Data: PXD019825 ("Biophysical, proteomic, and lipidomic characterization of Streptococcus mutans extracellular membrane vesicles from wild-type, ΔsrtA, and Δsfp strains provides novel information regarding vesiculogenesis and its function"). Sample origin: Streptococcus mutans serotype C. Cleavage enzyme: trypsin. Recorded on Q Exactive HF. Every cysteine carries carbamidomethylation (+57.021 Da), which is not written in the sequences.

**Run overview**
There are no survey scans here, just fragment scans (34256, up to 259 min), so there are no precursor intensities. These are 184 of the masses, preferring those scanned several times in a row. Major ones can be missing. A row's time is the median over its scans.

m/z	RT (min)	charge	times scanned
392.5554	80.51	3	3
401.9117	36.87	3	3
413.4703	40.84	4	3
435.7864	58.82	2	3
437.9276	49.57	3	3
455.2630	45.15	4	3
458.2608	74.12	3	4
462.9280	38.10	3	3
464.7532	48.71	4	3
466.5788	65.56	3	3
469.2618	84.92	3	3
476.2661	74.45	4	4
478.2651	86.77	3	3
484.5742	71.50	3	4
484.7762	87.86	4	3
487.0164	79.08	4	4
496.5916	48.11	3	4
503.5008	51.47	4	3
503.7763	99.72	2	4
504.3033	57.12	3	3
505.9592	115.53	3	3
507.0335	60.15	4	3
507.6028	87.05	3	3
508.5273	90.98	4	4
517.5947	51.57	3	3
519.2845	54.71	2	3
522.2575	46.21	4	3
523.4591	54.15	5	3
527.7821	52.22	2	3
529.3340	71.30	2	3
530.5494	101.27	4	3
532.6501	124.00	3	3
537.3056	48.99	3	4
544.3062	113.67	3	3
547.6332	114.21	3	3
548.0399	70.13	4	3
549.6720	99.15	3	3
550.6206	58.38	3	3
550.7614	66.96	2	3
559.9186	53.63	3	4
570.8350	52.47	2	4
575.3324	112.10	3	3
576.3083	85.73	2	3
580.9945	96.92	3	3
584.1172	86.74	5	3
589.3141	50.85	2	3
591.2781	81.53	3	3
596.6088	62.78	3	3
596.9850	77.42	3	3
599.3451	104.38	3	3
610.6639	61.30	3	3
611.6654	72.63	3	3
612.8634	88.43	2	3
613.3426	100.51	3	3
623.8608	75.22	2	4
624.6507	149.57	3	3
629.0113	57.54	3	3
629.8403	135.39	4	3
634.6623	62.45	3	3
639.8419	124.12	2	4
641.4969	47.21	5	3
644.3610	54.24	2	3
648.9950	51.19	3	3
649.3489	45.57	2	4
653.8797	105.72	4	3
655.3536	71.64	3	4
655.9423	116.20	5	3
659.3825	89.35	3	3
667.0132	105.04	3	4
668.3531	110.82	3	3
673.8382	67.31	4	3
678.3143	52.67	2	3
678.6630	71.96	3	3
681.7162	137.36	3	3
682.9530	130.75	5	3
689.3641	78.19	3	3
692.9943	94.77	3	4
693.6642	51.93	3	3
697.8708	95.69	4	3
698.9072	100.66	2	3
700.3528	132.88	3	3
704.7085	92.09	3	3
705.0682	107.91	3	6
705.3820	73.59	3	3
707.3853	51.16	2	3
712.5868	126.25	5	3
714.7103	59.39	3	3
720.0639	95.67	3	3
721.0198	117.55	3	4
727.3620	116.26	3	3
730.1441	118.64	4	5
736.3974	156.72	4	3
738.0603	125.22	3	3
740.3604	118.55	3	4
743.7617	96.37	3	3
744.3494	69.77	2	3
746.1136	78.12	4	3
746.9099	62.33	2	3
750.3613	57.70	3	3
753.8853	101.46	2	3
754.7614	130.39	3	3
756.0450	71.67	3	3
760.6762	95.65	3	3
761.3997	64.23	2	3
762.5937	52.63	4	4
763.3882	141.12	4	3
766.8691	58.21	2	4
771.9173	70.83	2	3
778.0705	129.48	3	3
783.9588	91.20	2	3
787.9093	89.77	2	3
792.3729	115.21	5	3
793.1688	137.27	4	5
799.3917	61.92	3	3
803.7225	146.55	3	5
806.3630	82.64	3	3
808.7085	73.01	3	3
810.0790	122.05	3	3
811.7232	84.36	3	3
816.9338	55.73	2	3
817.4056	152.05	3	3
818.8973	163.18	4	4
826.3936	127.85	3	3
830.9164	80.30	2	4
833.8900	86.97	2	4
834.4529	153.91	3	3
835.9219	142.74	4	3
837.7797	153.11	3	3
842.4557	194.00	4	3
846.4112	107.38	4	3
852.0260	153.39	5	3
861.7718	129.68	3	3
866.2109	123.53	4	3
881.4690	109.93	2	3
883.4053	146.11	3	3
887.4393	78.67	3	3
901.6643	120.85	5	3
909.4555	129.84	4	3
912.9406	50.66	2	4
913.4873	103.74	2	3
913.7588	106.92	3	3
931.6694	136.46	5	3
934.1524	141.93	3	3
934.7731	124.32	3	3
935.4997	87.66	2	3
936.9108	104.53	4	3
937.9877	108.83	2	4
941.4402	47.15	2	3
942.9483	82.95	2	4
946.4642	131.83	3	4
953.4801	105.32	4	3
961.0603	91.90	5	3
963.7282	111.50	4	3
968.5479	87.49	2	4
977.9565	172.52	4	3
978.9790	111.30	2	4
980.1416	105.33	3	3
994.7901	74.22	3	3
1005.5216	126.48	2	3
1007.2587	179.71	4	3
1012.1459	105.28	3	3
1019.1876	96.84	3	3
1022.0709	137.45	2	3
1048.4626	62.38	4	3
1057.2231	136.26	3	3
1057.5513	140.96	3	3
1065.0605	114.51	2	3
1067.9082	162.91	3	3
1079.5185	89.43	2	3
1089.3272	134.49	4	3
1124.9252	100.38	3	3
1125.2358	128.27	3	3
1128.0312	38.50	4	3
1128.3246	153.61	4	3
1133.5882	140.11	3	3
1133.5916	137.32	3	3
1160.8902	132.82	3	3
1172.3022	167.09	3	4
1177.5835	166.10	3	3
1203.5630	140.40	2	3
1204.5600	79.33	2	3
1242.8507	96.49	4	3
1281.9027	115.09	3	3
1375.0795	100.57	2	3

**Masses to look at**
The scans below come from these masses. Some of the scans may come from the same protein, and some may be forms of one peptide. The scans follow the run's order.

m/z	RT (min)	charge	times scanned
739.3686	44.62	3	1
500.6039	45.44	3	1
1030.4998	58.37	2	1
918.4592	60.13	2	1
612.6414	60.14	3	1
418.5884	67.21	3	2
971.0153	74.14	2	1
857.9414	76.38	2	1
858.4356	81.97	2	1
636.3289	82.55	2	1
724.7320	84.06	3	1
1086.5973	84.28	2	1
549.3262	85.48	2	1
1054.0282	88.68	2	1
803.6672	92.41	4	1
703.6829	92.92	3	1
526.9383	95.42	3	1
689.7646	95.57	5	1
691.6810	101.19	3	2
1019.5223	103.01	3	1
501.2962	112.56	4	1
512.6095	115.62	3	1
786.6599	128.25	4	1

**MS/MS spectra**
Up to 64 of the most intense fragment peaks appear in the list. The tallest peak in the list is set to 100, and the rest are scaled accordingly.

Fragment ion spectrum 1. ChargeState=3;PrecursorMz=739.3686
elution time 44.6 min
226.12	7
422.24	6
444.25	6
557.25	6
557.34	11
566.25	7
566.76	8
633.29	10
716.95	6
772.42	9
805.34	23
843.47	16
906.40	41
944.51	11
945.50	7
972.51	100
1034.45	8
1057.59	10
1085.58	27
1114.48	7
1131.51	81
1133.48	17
Fragment assignments: 633.29 = y5, 805.34 = y7 +GD, 906.40 = y8 +T, 1034.45 = y9 +Q, 1131.51 = y10 +P, 566.25 = y10++, 444.25 = b4, 557.34 = b5 +I, 772.42 = b7 +SQ, 843.47 = b8 +A, 422.24 = b8++, 972.51 = b9 +E, 1085.58 = b10 +L, 1114.48 = y10-NH3, 557.25 = y10-H2O++, 944.51 = a9, 1057.59 = a10, 226.12 = internal PQ, 566.76 = y10++ iso1
Best hit: RSLSISQAELPQTGDNNETR
Conf.: almost certain, 99%
Source protein: Dextranase (dexA, Q54443)

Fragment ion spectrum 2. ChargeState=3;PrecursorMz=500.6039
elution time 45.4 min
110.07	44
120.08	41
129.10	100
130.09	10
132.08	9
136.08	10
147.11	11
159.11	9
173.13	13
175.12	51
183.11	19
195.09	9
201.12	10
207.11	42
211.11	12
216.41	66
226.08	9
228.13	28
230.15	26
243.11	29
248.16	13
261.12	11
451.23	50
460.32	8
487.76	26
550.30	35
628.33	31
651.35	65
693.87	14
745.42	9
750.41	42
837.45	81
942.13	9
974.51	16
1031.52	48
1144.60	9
Fragment assignments: 175.12 = y1 +R, 451.23 = y3 +FE, 550.30 = y4 +V, 651.35 = y5 +T, 750.41 = y6 +V, 837.45 = y7 +S, 974.51 = y8 +H, 487.76 = y8++, 1031.52 = y9 +G, 1144.60 = y10 +L, 693.87 = y12++ +NQ, 228.13 = b2 +LN, 628.33 = y11-NH3++, 211.11 = b2-NH3, 173.13 = internal VT-CO, 183.11 = internal VT-H2O, 195.09 = internal GH, 201.12 = internal VT, 243.11 = internal NQ, 110.07 = imm. H, 120.08 = imm. F
Best hit: LNQLGHSVTVFER
Conf.: almost certain, 99%
Source protein: NADPH-dependent glutamate synthase (Small subunit) (gltB, Q8CWY8)

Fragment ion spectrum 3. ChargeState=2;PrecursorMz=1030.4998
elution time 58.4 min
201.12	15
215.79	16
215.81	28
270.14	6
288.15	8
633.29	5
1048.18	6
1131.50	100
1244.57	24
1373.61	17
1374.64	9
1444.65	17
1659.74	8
Compared with scan 1, this peptide measures about 156.10 Da lighter. Shared peaks include that scan's y5 and y10. Shifted by that mass: that scan's b4 to 288.15 (b3 here).
Fragment assignments: 633.29 = y5, 1131.50 = y10, 1244.57 = y11 +L, 1373.61 = y12 +E, 1444.65 = y13 +A, 1659.74 = y15 +SQ, 201.12 = b2 +SL, 288.15 = b3 +S, 270.14 = b3-H2O
Best hit: SLSISQAELPQTGDNNETR
Conf.: highly likely, 90%
Source protein: Dextranase (dexA, Q54443)

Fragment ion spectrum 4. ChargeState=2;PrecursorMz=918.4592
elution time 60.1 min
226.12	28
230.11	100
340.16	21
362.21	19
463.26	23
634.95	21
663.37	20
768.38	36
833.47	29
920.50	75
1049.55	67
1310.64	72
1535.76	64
Fragment assignments: 362.21 = y3 +SQK, 663.37 = y6 +SLT, 833.47 = y8 +GL, 920.50 = y9 +S, 1049.55 = y10 +E, 1310.64 = y12 +NF, 1535.76 = y14 +PQ, 768.38 = y14++, 230.11 = b2 +TQ, 226.12 = internal PQ, 340.16 = internal PQN
Best hit: TQAPQNFESGLSLTSQK
Conf.: almost certain, 99%
Source protein: Uncharacterized protein (IGS65_004135, A0AAX1K4L5)

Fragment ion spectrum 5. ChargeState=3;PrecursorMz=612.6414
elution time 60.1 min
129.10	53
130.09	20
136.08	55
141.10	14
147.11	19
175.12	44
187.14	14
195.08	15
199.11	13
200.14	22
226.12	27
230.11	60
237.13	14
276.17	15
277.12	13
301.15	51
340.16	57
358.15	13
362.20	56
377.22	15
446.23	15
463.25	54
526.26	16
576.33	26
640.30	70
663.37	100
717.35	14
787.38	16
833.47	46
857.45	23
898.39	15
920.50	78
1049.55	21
The same neutral mass as scan 4, at another charge and at about the same time. Shared peaks include that scan's b2, y3, y6, y8, y9 and y10.
Fragment assignments: 147.11 = y1 +K, 362.20 = y3 +SQ, 463.25 = y4 +T, 576.33 = y5 +L, 663.37 = y6 +S, 833.47 = y8 +GL, 920.50 = y9 +S, 1049.55 = y10 +E, 230.11 = b2 +TQ, 301.15 = b3 +A, 526.26 = b5 +PQ, 640.30 = b6 +N, 787.38 = b7 +F, 129.10 = y1-H2O, 130.09 = y1-NH3, 446.23 = y4-NH3, 226.12 = internal PQ, 277.12 = internal FE, 340.16 = internal PQN
Best hit: TQAPQNFESGLSLTSQK
Conf.: almost certain, 99%
Source protein: Uncharacterized protein (IGS65_004135, A0AAX1K4L5)

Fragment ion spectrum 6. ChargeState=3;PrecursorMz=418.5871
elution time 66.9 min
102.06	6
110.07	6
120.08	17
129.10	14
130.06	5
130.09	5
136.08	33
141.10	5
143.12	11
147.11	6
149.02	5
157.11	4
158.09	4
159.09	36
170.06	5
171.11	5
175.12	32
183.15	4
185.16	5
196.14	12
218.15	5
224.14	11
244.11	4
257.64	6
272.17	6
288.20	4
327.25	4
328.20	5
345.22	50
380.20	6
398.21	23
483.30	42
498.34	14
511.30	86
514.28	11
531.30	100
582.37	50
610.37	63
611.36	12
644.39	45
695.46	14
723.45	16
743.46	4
Fragment assignments: 175.12 = y1 +R, 288.20 = y2 +I, 345.22 = y3 +G, 531.30 = y4 +W, 644.39 = y5 +I, 743.46 = y6 +V, 398.21 = b4, 511.30 = b5 +L, 610.37 = b6 +V, 723.45 = b7 +I, 157.11 = y1-H2O, 158.09 = y1-NH3, 328.20 = y3-NH3, 514.28 = y4-NH3, 257.64 = y4-NH3++, 380.20 = b4-H2O, 483.30 = a5, 582.37 = a6, 695.46 = a7, 143.12 = internal GI-CO, 171.11 = internal GI, 244.11 = internal WG, 159.09 = imm. W
Best hit: RGPSLVIWGIR
Conf.: almost certain, 99%
Source protein: NADPH-dependent glutamate synthase (Small subunit) (gltB, Q8CWY8)

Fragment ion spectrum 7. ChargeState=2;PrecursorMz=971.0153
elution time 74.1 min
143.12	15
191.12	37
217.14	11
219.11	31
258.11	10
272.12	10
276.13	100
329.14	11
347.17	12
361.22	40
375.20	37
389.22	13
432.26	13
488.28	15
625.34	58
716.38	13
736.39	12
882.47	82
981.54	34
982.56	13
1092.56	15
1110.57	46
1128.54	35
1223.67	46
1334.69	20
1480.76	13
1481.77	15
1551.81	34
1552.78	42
Fragment assignments: 375.20 = y3 +NNK, 488.28 = y4 +I, 625.34 = y5 +H, 882.47 = y8 +GTV, 981.54 = y9 +V, 1110.57 = y10 +E, 1223.67 = y11 +L, 1480.76 = y13 +EQ, 1551.81 = y14 +A, 219.11 = b2 +AF, 276.13 = b3 +G, 389.22 = b4 +I, 1092.56 = y10-H2O, 1334.69 = y12-NH3, 191.12 = a2, 361.22 = a4, 258.11 = internal EQ, 329.14 = internal AEQ, 1481.77 = y13 iso1
Best hit: AFGIAEQLEVGTVHINNK at M+1
Conf.: highly likely, 90%
Source protein: NADP-dependent glyceraldehyde-3-phosphate dehydrogenase (gapN, Q59931)

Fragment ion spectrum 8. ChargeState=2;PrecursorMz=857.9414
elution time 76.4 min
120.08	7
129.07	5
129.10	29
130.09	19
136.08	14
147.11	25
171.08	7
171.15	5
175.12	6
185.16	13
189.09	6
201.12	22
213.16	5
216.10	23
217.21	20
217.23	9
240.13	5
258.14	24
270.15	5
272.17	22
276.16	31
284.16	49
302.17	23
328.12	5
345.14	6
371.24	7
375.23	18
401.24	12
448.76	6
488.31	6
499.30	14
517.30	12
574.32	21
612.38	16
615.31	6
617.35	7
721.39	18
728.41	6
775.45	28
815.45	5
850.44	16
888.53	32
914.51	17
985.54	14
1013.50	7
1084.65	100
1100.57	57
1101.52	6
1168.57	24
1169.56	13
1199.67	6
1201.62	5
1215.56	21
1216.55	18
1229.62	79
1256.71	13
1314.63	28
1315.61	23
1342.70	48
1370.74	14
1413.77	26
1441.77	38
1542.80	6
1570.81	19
Fragment assignments: 175.12 = y1 +R, 272.17 = y2 +P, 371.24 = y3 +V, 499.30 = y4 +Q, 612.38 = y5 +I, 775.45 = y6 +Y, 888.53 = y7 +L, 1084.65 = y9 +PV, 1199.67 = y10 +D, 1256.71 = y11 +G, 1370.74 = y12 +N, 216.10 = b2 +TN, 345.14 = b3 +E, 328.12 = b3-NH3, 136.08 = imm. Y
Best hit: TNENGDPVLYIQVPR
Conf.: almost certain, 99%
Source protein: Dextranase (dexA, Q54443)

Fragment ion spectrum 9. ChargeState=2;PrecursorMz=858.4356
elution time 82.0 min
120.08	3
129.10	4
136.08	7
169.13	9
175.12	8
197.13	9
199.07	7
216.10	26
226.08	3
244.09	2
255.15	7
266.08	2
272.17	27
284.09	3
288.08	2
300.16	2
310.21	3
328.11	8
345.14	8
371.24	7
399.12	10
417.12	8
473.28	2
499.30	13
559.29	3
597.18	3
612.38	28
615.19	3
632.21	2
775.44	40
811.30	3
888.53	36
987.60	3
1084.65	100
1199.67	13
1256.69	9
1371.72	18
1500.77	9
Relative to scan 8, the neutral mass is about 0.99 Da heavier. The peaks in common include that scan's y3, y4, y5, y6, y7, y9, y10 and y11. Shifted by that mass: scan 8's y12 to 1371.72.
Fragment assignments: 175.12 = y1 +R, 272.17 = y2 +P, 371.24 = y3 +V, 499.30 = y4 +Q, 612.38 = y5 +I, 775.44 = y6 +Y, 888.53 = y7 +L, 987.60 = y8 +V, 1084.65 = y9 +P, 1199.67 = y10 +D, 1256.69 = y11 +G, 1371.72 = y12 +N[+0.9840], 1500.77 = y13 +E, 216.10 = b2 +TN, 345.14 = b3 +E, 632.21 = b6 +N[+0.9840]GD, 255.15 = y2-NH3, 199.07 = b2-NH3, 328.11 = b3-NH3, 615.19 = b6-NH3, 811.30 = b8-NH3, 169.13 = internal PV-CO, 197.13 = internal PV, 226.08 = internal NE-H2O, 244.09 = internal NE, 288.08 = internal N[+0.9840]GD, 310.21 = internal PVL, 417.12 = internal EN[+0.9840]GD, 473.28 = internal PVLY, 136.08 = imm. Y
Best hit: TNEN[+0.9840]GDPVLYIQVPR
Conf.: almost certain, 99%
Source protein: Dextranase (dexA, Q54443)

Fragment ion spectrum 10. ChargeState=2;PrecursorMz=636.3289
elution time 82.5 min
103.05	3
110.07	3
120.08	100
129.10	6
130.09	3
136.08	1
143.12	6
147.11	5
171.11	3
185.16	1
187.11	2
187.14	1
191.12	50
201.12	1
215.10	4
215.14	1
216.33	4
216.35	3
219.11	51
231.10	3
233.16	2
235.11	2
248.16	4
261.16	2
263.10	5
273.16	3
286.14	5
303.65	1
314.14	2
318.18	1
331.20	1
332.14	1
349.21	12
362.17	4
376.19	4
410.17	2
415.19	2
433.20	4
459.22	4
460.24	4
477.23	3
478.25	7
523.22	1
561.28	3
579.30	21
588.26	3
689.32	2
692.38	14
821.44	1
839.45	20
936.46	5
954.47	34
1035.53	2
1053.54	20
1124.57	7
Fragment assignments: 147.11 = y1 +K, 248.16 = y2 +T, 349.21 = y3 +T, 478.25 = y4 +E, 579.30 = y5 +T, 692.38 = y6 +L, 839.45 = y7 +F, 954.47 = y8 +D, 1053.54 = y9 +V, 1124.57 = y10 +A, 219.11 = b2 +FA, 318.18 = b3 +V, 433.20 = b4 +D, 129.10 = y1-H2O, 130.09 = y1-NH3, 331.20 = y3-H2O, 460.24 = y4-H2O, 561.28 = y5-H2O, 821.44 = y7-H2O, 936.46 = y8-H2O, 1035.53 = y9-H2O, 191.12 = a2, 143.12 = internal AV-CO, 171.11 = internal AV, 187.11 = internal VD-CO, 187.14 = internal LT-CO, 215.10 = internal VD, 215.14 = internal LT, 231.10 = internal TE, 233.16 = internal FL-CO, 235.11 = internal DF-CO, 261.16 = internal FL, 263.10 = internal DF, 286.14 = internal AVD, 314.14 = internal TET-H2O, 332.14 = internal TET, 376.19 = internal DFL, 477.23 = internal DFLT, 120.08 = imm. F
Best hit: FAVDFLTETTK
Conf.: almost certain, 99%
Source protein: NADPH-dependent glutamate synthase (Small subunit) (gltB, Q8CWY8)

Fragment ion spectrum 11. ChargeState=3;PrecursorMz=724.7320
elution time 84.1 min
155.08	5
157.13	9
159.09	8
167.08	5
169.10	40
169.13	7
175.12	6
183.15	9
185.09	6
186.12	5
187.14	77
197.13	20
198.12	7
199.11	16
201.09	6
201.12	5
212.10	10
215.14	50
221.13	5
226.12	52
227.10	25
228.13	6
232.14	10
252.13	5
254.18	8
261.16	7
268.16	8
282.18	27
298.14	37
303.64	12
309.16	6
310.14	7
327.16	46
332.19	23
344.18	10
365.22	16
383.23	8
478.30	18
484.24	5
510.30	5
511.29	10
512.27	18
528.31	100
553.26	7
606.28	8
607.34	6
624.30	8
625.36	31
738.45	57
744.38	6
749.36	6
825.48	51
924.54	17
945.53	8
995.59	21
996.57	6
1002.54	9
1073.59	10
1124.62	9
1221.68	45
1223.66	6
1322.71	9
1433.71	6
Fragment assignments: 261.16 = y2 +NK, 332.19 = y3 +A, 528.31 = y5 +PV, 738.45 = y7 +PL, 825.48 = y8 +S, 924.54 = y9 +V, 995.59 = y10 +A, 1124.62 = y11 +E, 1221.68 = y12 +P, 1322.71 = y13 +T, 215.14 = b2 +TL, 344.18 = b3 +E, 512.27 = b5 +PA, 625.36 = b6 +I, 511.29 = y5-NH3, 197.13 = b2-H2O, 607.34 = b6-H2O, 187.14 = a2, 167.08 = internal SP-H2O, 169.10 = internal PA, 185.09 = internal SP, 198.12 = internal PQ-CO, 199.11 = internal TP, 201.09 = internal EA, 226.12 = internal PQ, 227.10 = internal EP, 268.16 = internal PVA, 282.18 = internal PAI, 298.14 = internal EPA, 309.16 = internal PQT-H2O, 327.16 = internal PQT, 478.30 = internal PLPVA, 484.24 = internal PEAVS, 553.26 = internal PQTPE
Best hit: TLEPAIPQTPEAVSPLPVANK
Conf.: almost certain, 99%
Source protein: Dextranase (dexA, Q54443)

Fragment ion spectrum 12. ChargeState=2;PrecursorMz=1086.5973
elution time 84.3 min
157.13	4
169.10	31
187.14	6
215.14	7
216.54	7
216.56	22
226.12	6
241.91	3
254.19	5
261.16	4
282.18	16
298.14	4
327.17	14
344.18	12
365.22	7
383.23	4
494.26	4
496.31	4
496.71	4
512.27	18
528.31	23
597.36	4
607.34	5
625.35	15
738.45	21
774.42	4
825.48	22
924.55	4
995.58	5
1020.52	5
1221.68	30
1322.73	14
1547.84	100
The same neutral mass as scan 11, at another charge and at about the same time. The peaks in common include that scan's y2, y5, y7, y8, y9, y10, y12 and y13.
Fragment assignments: 261.16 = y2 +NK, 528.31 = y5 +PVA, 738.45 = y7 +PL, 825.48 = y8 +S, 924.55 = y9 +V, 995.58 = y10 +A, 1221.68 = y12 +PE, 1322.73 = y13 +T, 1547.84 = y15 +PQ, 774.42 = y15++, 215.14 = b2 +TL, 344.18 = b3 +E, 512.27 = b5 +PA, 625.35 = b6 +I, 494.26 = b5-H2O, 607.34 = b6-H2O, 187.14 = a2, 597.36 = a6, 169.10 = internal PA, 226.12 = internal PQ, 282.18 = internal PAI, 298.14 = internal EPA, 327.17 = internal PQT
Best hit: TLEPAIPQTPEAVSPLPVANK
Conf.: almost certain, 99%
Source protein: Dextranase (dexA, Q54443)

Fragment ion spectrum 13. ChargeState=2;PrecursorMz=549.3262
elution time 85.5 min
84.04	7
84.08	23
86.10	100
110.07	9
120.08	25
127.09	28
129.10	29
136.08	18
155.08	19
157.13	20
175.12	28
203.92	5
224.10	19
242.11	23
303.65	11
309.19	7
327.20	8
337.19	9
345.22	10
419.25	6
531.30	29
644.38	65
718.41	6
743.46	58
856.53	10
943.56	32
Relative to scan 6, the neutral mass is about 156.10 Da lighter. The peaks in common include that scan's y1, y3, y4, y5 and y6. Moved by the same mass: that scan's b4 to 242.11 (b3 here).
Fragment assignments: 175.12 = y1 +R, 345.22 = y3 +GI, 531.30 = y4 +W, 644.38 = y5 +I, 743.46 = y6 +V, 856.53 = y7 +L, 943.56 = y8 +S, 155.08 = b2 +GP, 242.11 = b3 +S, 224.10 = b3-H2O, 337.19 = b4-H2O, 127.09 = a2, 86.10 = imm. L/I
Best hit: GPSLVIWGIR
Conf.: almost certain, 99%
Source protein: NADPH-dependent glutamate synthase (Small subunit) (gltB, Q8CWY8)

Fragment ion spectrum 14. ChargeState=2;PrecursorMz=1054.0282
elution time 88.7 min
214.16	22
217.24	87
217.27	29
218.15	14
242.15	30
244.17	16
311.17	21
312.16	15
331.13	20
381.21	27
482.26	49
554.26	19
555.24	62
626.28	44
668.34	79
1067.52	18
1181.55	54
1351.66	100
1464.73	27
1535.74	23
Fragment assignments: 218.15 = y2 +AK, 381.21 = y3 +Y, 482.26 = y4 +T, 668.34 = y5 +W, 1067.52 = y9, 1181.55 = y10 +N, 1351.66 = y12 +GI, 1464.73 = y13 +L, 242.15 = b2 +QL, 311.17 = b3-H2O, 312.16 = b3-NH3, 554.26 = b5-H2O, 555.24 = b5-NH3, 626.28 = b6-NH3, 214.16 = a2, 331.13 = internal SQD
Best hit: QLSQDALGINGDQVWTYAK
Conf.: almost certain, 99%
Source protein: Dextranase (dexA, Q54443)

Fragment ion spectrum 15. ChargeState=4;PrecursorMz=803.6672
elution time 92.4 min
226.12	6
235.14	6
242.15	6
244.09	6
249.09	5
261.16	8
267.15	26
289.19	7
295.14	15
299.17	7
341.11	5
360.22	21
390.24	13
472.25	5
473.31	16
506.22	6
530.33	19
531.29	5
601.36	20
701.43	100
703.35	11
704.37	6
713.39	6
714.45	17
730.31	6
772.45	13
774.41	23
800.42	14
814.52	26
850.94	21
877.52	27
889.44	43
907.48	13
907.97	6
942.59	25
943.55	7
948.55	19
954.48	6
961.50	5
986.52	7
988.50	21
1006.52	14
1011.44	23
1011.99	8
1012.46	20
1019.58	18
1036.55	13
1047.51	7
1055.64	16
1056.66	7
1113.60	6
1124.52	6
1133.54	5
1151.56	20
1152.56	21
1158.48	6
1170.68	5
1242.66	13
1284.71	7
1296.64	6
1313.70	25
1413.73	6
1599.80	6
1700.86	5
Fragment assignments: 390.24 = y3 +SKR, 701.43 = y6 +PTL, 814.52 = y7 +L, 942.59 = y8 +Q, 1055.64 = y9 +L, 1170.68 = y10 +D, 1284.71 = y11 +N, 800.42 = y14++ +GEE, 1700.86 = y15 +T, 850.94 = y15++, 907.48 = y16++ +L, 986.52 = y18++ +SA, 299.17 = b3 +QAV, 1011.44 = b9-NH3, 506.22 = b9-NH3++, 1124.52 = b10-NH3, 1012.46 = b19-H2O++
Best hit: QAVDENKNEIVSALTGEENDLQLPTLSKR
Conf.: about even, 45%
Other candidates: QAVDENKNELVSALTGEENDLQLPTLSKR [about even, 45%]
Source protein: Dextranase (dexA, Q54443)
Probable second peptide in the scan: FFAENNLEAVLVNK, charge 2, m/z 804.42; its peaks: 261.16 = y2, 295.14 = b2, 360.22 = y3, 473.31 = y4, 772.45 = y7, 1242.66 = y11, 1313.70 = y12

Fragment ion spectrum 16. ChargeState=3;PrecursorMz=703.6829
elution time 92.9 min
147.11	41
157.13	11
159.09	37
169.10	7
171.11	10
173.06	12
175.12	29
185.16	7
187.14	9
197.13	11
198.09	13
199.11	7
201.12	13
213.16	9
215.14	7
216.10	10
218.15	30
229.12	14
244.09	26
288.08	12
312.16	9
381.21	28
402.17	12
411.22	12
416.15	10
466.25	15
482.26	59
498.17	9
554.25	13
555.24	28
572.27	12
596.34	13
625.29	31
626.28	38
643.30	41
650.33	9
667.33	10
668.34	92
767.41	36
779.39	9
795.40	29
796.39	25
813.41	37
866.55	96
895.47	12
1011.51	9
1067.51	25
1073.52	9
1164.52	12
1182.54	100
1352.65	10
Fragment assignments: 147.11 = y1 +K, 218.15 = y2 +A, 381.21 = y3 +Y, 482.26 = y4 +T, 668.34 = y5 +W, 767.41 = y6 +V, 895.47 = y7 +Q, 1067.51 = y9 +GD, 1182.54 = y10 +N[+0.9840], 1352.65 = y12 +GI, 572.27 = b5, 643.30 = b6 +A, 813.41 = b8 +LG, 201.12 = y2-NH3, 650.33 = y5-H2O, 1164.52 = y10-H2O, 312.16 = b3-NH3, 554.25 = b5-H2O, 555.24 = b5-NH3, 625.29 = b6-H2O, 626.28 = b6-NH3, 795.40 = b8-H2O, 796.39 = b8-NH3, 171.11 = internal LG, 173.06 = internal N[+0.9840]G, 198.09 = internal SQ-H2O, 216.10 = internal SQ, 229.12 = internal IN[+0.9840], 244.09 = internal QD, 288.08 = internal N[+0.9840]GD, 159.09 = imm. W
Best hit: QLSQDALGIN[+0.9840]GDQVWTYAK at M+1
Conf.: highly likely, 90%
Source protein: Dextranase (dexA, Q54443)

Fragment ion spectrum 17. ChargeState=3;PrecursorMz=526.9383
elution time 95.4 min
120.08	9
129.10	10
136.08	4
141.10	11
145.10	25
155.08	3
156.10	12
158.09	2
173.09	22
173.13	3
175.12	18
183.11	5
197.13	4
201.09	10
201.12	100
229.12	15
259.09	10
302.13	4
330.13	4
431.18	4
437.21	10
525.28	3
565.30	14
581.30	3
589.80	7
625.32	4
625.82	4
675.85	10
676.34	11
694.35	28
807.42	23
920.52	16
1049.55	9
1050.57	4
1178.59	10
Fragment assignments: 175.12 = y1 +R, 437.21 = y3 +FD, 565.30 = y4 +K, 694.35 = y5 +E, 807.42 = y6 +L, 920.52 = y7 +L, 1049.55 = y8 +E, 525.28 = y8++, 1178.59 = y9 +E, 589.80 = y9++, 625.32 = y10++ +A, 675.85 = y11++ +T, 229.12 = b2 +DI, 158.09 = y1-NH3, 676.34 = y5-H2O, 581.30 = y9-NH3++, 201.12 = a2, 145.10 = internal TA-CO, 155.08 = internal TA-H2O, 173.09 = internal TA, 201.09 = internal AE, 259.09 = internal EE, 302.13 = internal TAE, 330.13 = internal AEE, 431.18 = internal TAEE, 120.08 = imm. F, 625.82 = y10++ iso1
Best hit: DITAEELLEKFDR
Conf.: almost certain, 99%
Source protein: NADPH-dependent glutamate synthase (Small subunit) (gltB, Q8CWY8)

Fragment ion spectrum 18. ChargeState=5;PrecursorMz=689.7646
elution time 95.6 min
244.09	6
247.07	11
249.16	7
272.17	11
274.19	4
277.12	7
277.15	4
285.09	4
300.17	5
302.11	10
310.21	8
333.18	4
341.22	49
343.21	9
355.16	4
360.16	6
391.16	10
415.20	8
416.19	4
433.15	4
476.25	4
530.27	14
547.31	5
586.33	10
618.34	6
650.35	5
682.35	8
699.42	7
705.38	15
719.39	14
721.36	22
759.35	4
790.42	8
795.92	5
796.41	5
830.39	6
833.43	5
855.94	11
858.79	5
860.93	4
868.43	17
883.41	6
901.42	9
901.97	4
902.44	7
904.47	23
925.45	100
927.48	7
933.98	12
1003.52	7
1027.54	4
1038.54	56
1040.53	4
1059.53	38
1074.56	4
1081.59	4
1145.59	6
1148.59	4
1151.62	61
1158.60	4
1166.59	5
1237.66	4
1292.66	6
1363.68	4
Fragment assignments: 343.21 = y3 +PAR, 705.38 = y6 +PQH, 833.43 = y7 +Q, 1059.53 = y9 +PE, 530.27 = y9++, 1158.60 = y10 +V, 855.94 = y15++, 1148.59 = y20++, 310.21 = b3-H2O
Best hit: LTLWDMIYINETIKPETPKVPEQPQHPAR
Conf.: highly likely, 90%
Source protein: Dextranase (dexA, Q54443)

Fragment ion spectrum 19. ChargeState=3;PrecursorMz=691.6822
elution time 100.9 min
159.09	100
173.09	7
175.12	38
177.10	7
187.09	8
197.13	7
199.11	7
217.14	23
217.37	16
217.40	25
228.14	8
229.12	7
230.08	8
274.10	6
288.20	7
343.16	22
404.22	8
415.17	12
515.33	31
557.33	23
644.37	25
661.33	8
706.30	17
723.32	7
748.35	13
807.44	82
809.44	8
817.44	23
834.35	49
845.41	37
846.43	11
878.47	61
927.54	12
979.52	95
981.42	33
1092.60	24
Fragment assignments: 175.12 = y1 +R, 288.20 = y2 +L, 515.33 = y4 +NL, 644.37 = y5 +E, 807.44 = y6 +Y, 404.22 = y6++, 878.47 = y7 +A, 979.52 = y8 +T, 1092.60 = y9 +I, 415.17 = b3 +NYH, 706.30 = b5 +YQ, 834.35 = b6 +Q, 981.42 = b7 +F, 173.09 = internal TA, 228.14 = internal NL
Best hit: NYHYQQFITAYENLLR
Conf.: highly likely, 90%
Source protein: Dextranase (dexA, Q54443)

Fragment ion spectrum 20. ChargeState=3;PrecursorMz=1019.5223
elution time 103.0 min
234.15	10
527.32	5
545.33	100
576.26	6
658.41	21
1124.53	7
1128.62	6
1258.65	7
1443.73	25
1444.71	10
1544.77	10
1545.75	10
Fragment assignments: 234.15 = y2 +SK, 545.33 = y5 +PTL, 658.41 = y6 +L, 1128.62 = y10, 1443.73 = y13 +GEE, 1544.77 = y14 +T, 527.32 = y5-H2O, 1124.53 = b10-NH3
Best hit: QAVDENKNEIVSALTGEENDLQLPTLSK at M+1
Conf.: less likely, 30%
Other candidates: QAVDENKNELVSALTGEENDLQLPTLSK at M+1 [less likely, 30%]; none of these [about even, 40%]
Source protein: Dextranase (dexA, Q54443), if the peptide is right

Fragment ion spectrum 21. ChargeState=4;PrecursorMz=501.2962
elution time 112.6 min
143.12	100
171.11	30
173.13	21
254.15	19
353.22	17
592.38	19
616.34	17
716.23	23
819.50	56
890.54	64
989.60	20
Fragment assignments: 592.38 = y5, 819.50 = y8 +GAV, 890.54 = y9 +A, 989.60 = y10 +V, 171.11 = b2 +GL, 143.12 = a2
Best hit: GLATGVIGTAATVAGAVFAVKK
Conf.: about even, 60%
Other candidates: none of these [about even, 40%]
Source protein: DUF3042 family protein (IGS65_001280, A0AAX1K322), if the peptide is right

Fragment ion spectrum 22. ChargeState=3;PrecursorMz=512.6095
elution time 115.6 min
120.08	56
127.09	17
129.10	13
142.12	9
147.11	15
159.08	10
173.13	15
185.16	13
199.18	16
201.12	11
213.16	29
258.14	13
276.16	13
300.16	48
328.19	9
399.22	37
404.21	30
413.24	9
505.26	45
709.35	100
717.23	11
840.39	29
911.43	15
Fragment assignments: 147.11 = y1 +K, 276.16 = y2 +E, 404.21 = y4 +GA, 505.26 = y5 +T, 709.35 = y7 +GF, 840.39 = y8 +M, 911.43 = y9 +A, 300.16 = b3 +ADL, 399.22 = b4 +V, 129.10 = y1-H2O, 258.14 = y2-H2O, 159.08 = a2, 185.16 = internal LV-CO, 213.16 = internal LV, 120.08 = imm. F
Best hit: ADLVLLAMGFTGAEK
Conf.: almost certain, 99%
Source protein: NADPH-dependent glutamate synthase (Small subunit) (gltB, Q8CWY8)

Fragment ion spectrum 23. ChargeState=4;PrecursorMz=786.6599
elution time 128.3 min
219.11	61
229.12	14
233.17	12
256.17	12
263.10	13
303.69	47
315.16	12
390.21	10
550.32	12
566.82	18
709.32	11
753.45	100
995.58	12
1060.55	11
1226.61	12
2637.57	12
Fragment assignments: 753.45 = y7, 995.58 = y9 +EL, 566.82 = y10++ +H, 1060.55 = y19++, 219.11 = b2 +FA, 315.16 = y3-H2O, 229.12 = internal LD, 263.10 = internal DF
Best hit: FAVDFLTETTKNLLDSDTHELPPLLEGK
Conf.: about even, 60%
Other candidates: none of these [about even, 40%]
Source protein: NADPH-dependent glutamate synthase (Small subunit) (gltB, Q8CWY8), if the peptide is right

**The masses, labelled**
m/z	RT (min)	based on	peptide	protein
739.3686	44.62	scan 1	RSLSISQAELPQTGDNNETR	dexA
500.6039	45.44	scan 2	LNQLGHSVTVFER	gltB
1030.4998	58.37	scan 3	SLSISQAELPQTGDNNETR	dexA
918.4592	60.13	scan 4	TQAPQNFESGLSLTSQK	Uncharacterized protein (A0AAX1K4L5)
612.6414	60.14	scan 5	TQAPQNFESGLSLTSQK	Uncharacterized protein (A0AAX1K4L5)
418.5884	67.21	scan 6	RGPSLVIWGIR	gltB
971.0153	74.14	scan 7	AFGIAEQLEVGTVHINNK at M+1	gapN
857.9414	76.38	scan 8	TNENGDPVLYIQVPR	dexA
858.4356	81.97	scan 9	TNEN[+0.9840]GDPVLYIQVPR	dexA
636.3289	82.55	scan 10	FAVDFLTETTK	gltB
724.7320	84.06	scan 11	TLEPAIPQTPEAVSPLPVANK	dexA
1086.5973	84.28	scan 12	TLEPAIPQTPEAVSPLPVANK	dexA
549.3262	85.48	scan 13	GPSLVIWGIR	gltB
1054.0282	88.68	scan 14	QLSQDALGINGDQVWTYAK	dexA
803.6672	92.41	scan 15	QAVDENKNEIVSALTGEENDLQLPTLSKR (I or L uncertain)	dexA
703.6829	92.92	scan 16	QLSQDALGIN[+0.9840]GDQVWTYAK at M+1	dexA
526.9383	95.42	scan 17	DITAEELLEKFDR	gltB
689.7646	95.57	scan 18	LTLWDMIYINETIKPETPKVPEQPQHPAR	dexA
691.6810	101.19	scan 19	NYHYQQFITAYENLLR	dexA
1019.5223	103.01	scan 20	QAVDENKNEIVSALTGEENDLQLPTLSK at M+1 (only a guess)	dexA, if the peptide is right
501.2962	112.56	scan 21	GLATGVIGTAATVAGAVFAVKK (uncertain)	DUF3042 family protein (A0AAX1K322), if the peptide is right
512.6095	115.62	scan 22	ADLVLLAMGFTGAEK	gltB
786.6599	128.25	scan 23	FAVDFLTETTKNLLDSDTHELPPLLEGK (uncertain)	gltB, if the peptide is right

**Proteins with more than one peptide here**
- Scans 1, 3, 8, 9, 11, 12, 14, 15, 16, 18 and 19: 8 peptides of Dextranase (dexA, Q54443). These scans cover residues 576-591, 610-628 and 709-821 of its 850 residues. Scan 20 may belong here too.
- Scans 2, 6, 10, 13, 17 and 22: 6 peptides of NADPH-dependent glutamate synthase (Small subunit) (gltB, Q8CWY8). These scans cover residues 174-186, 231-243, 268-278, 405-419 and 449-459 of its 478 residues. Scan 23 may belong here too.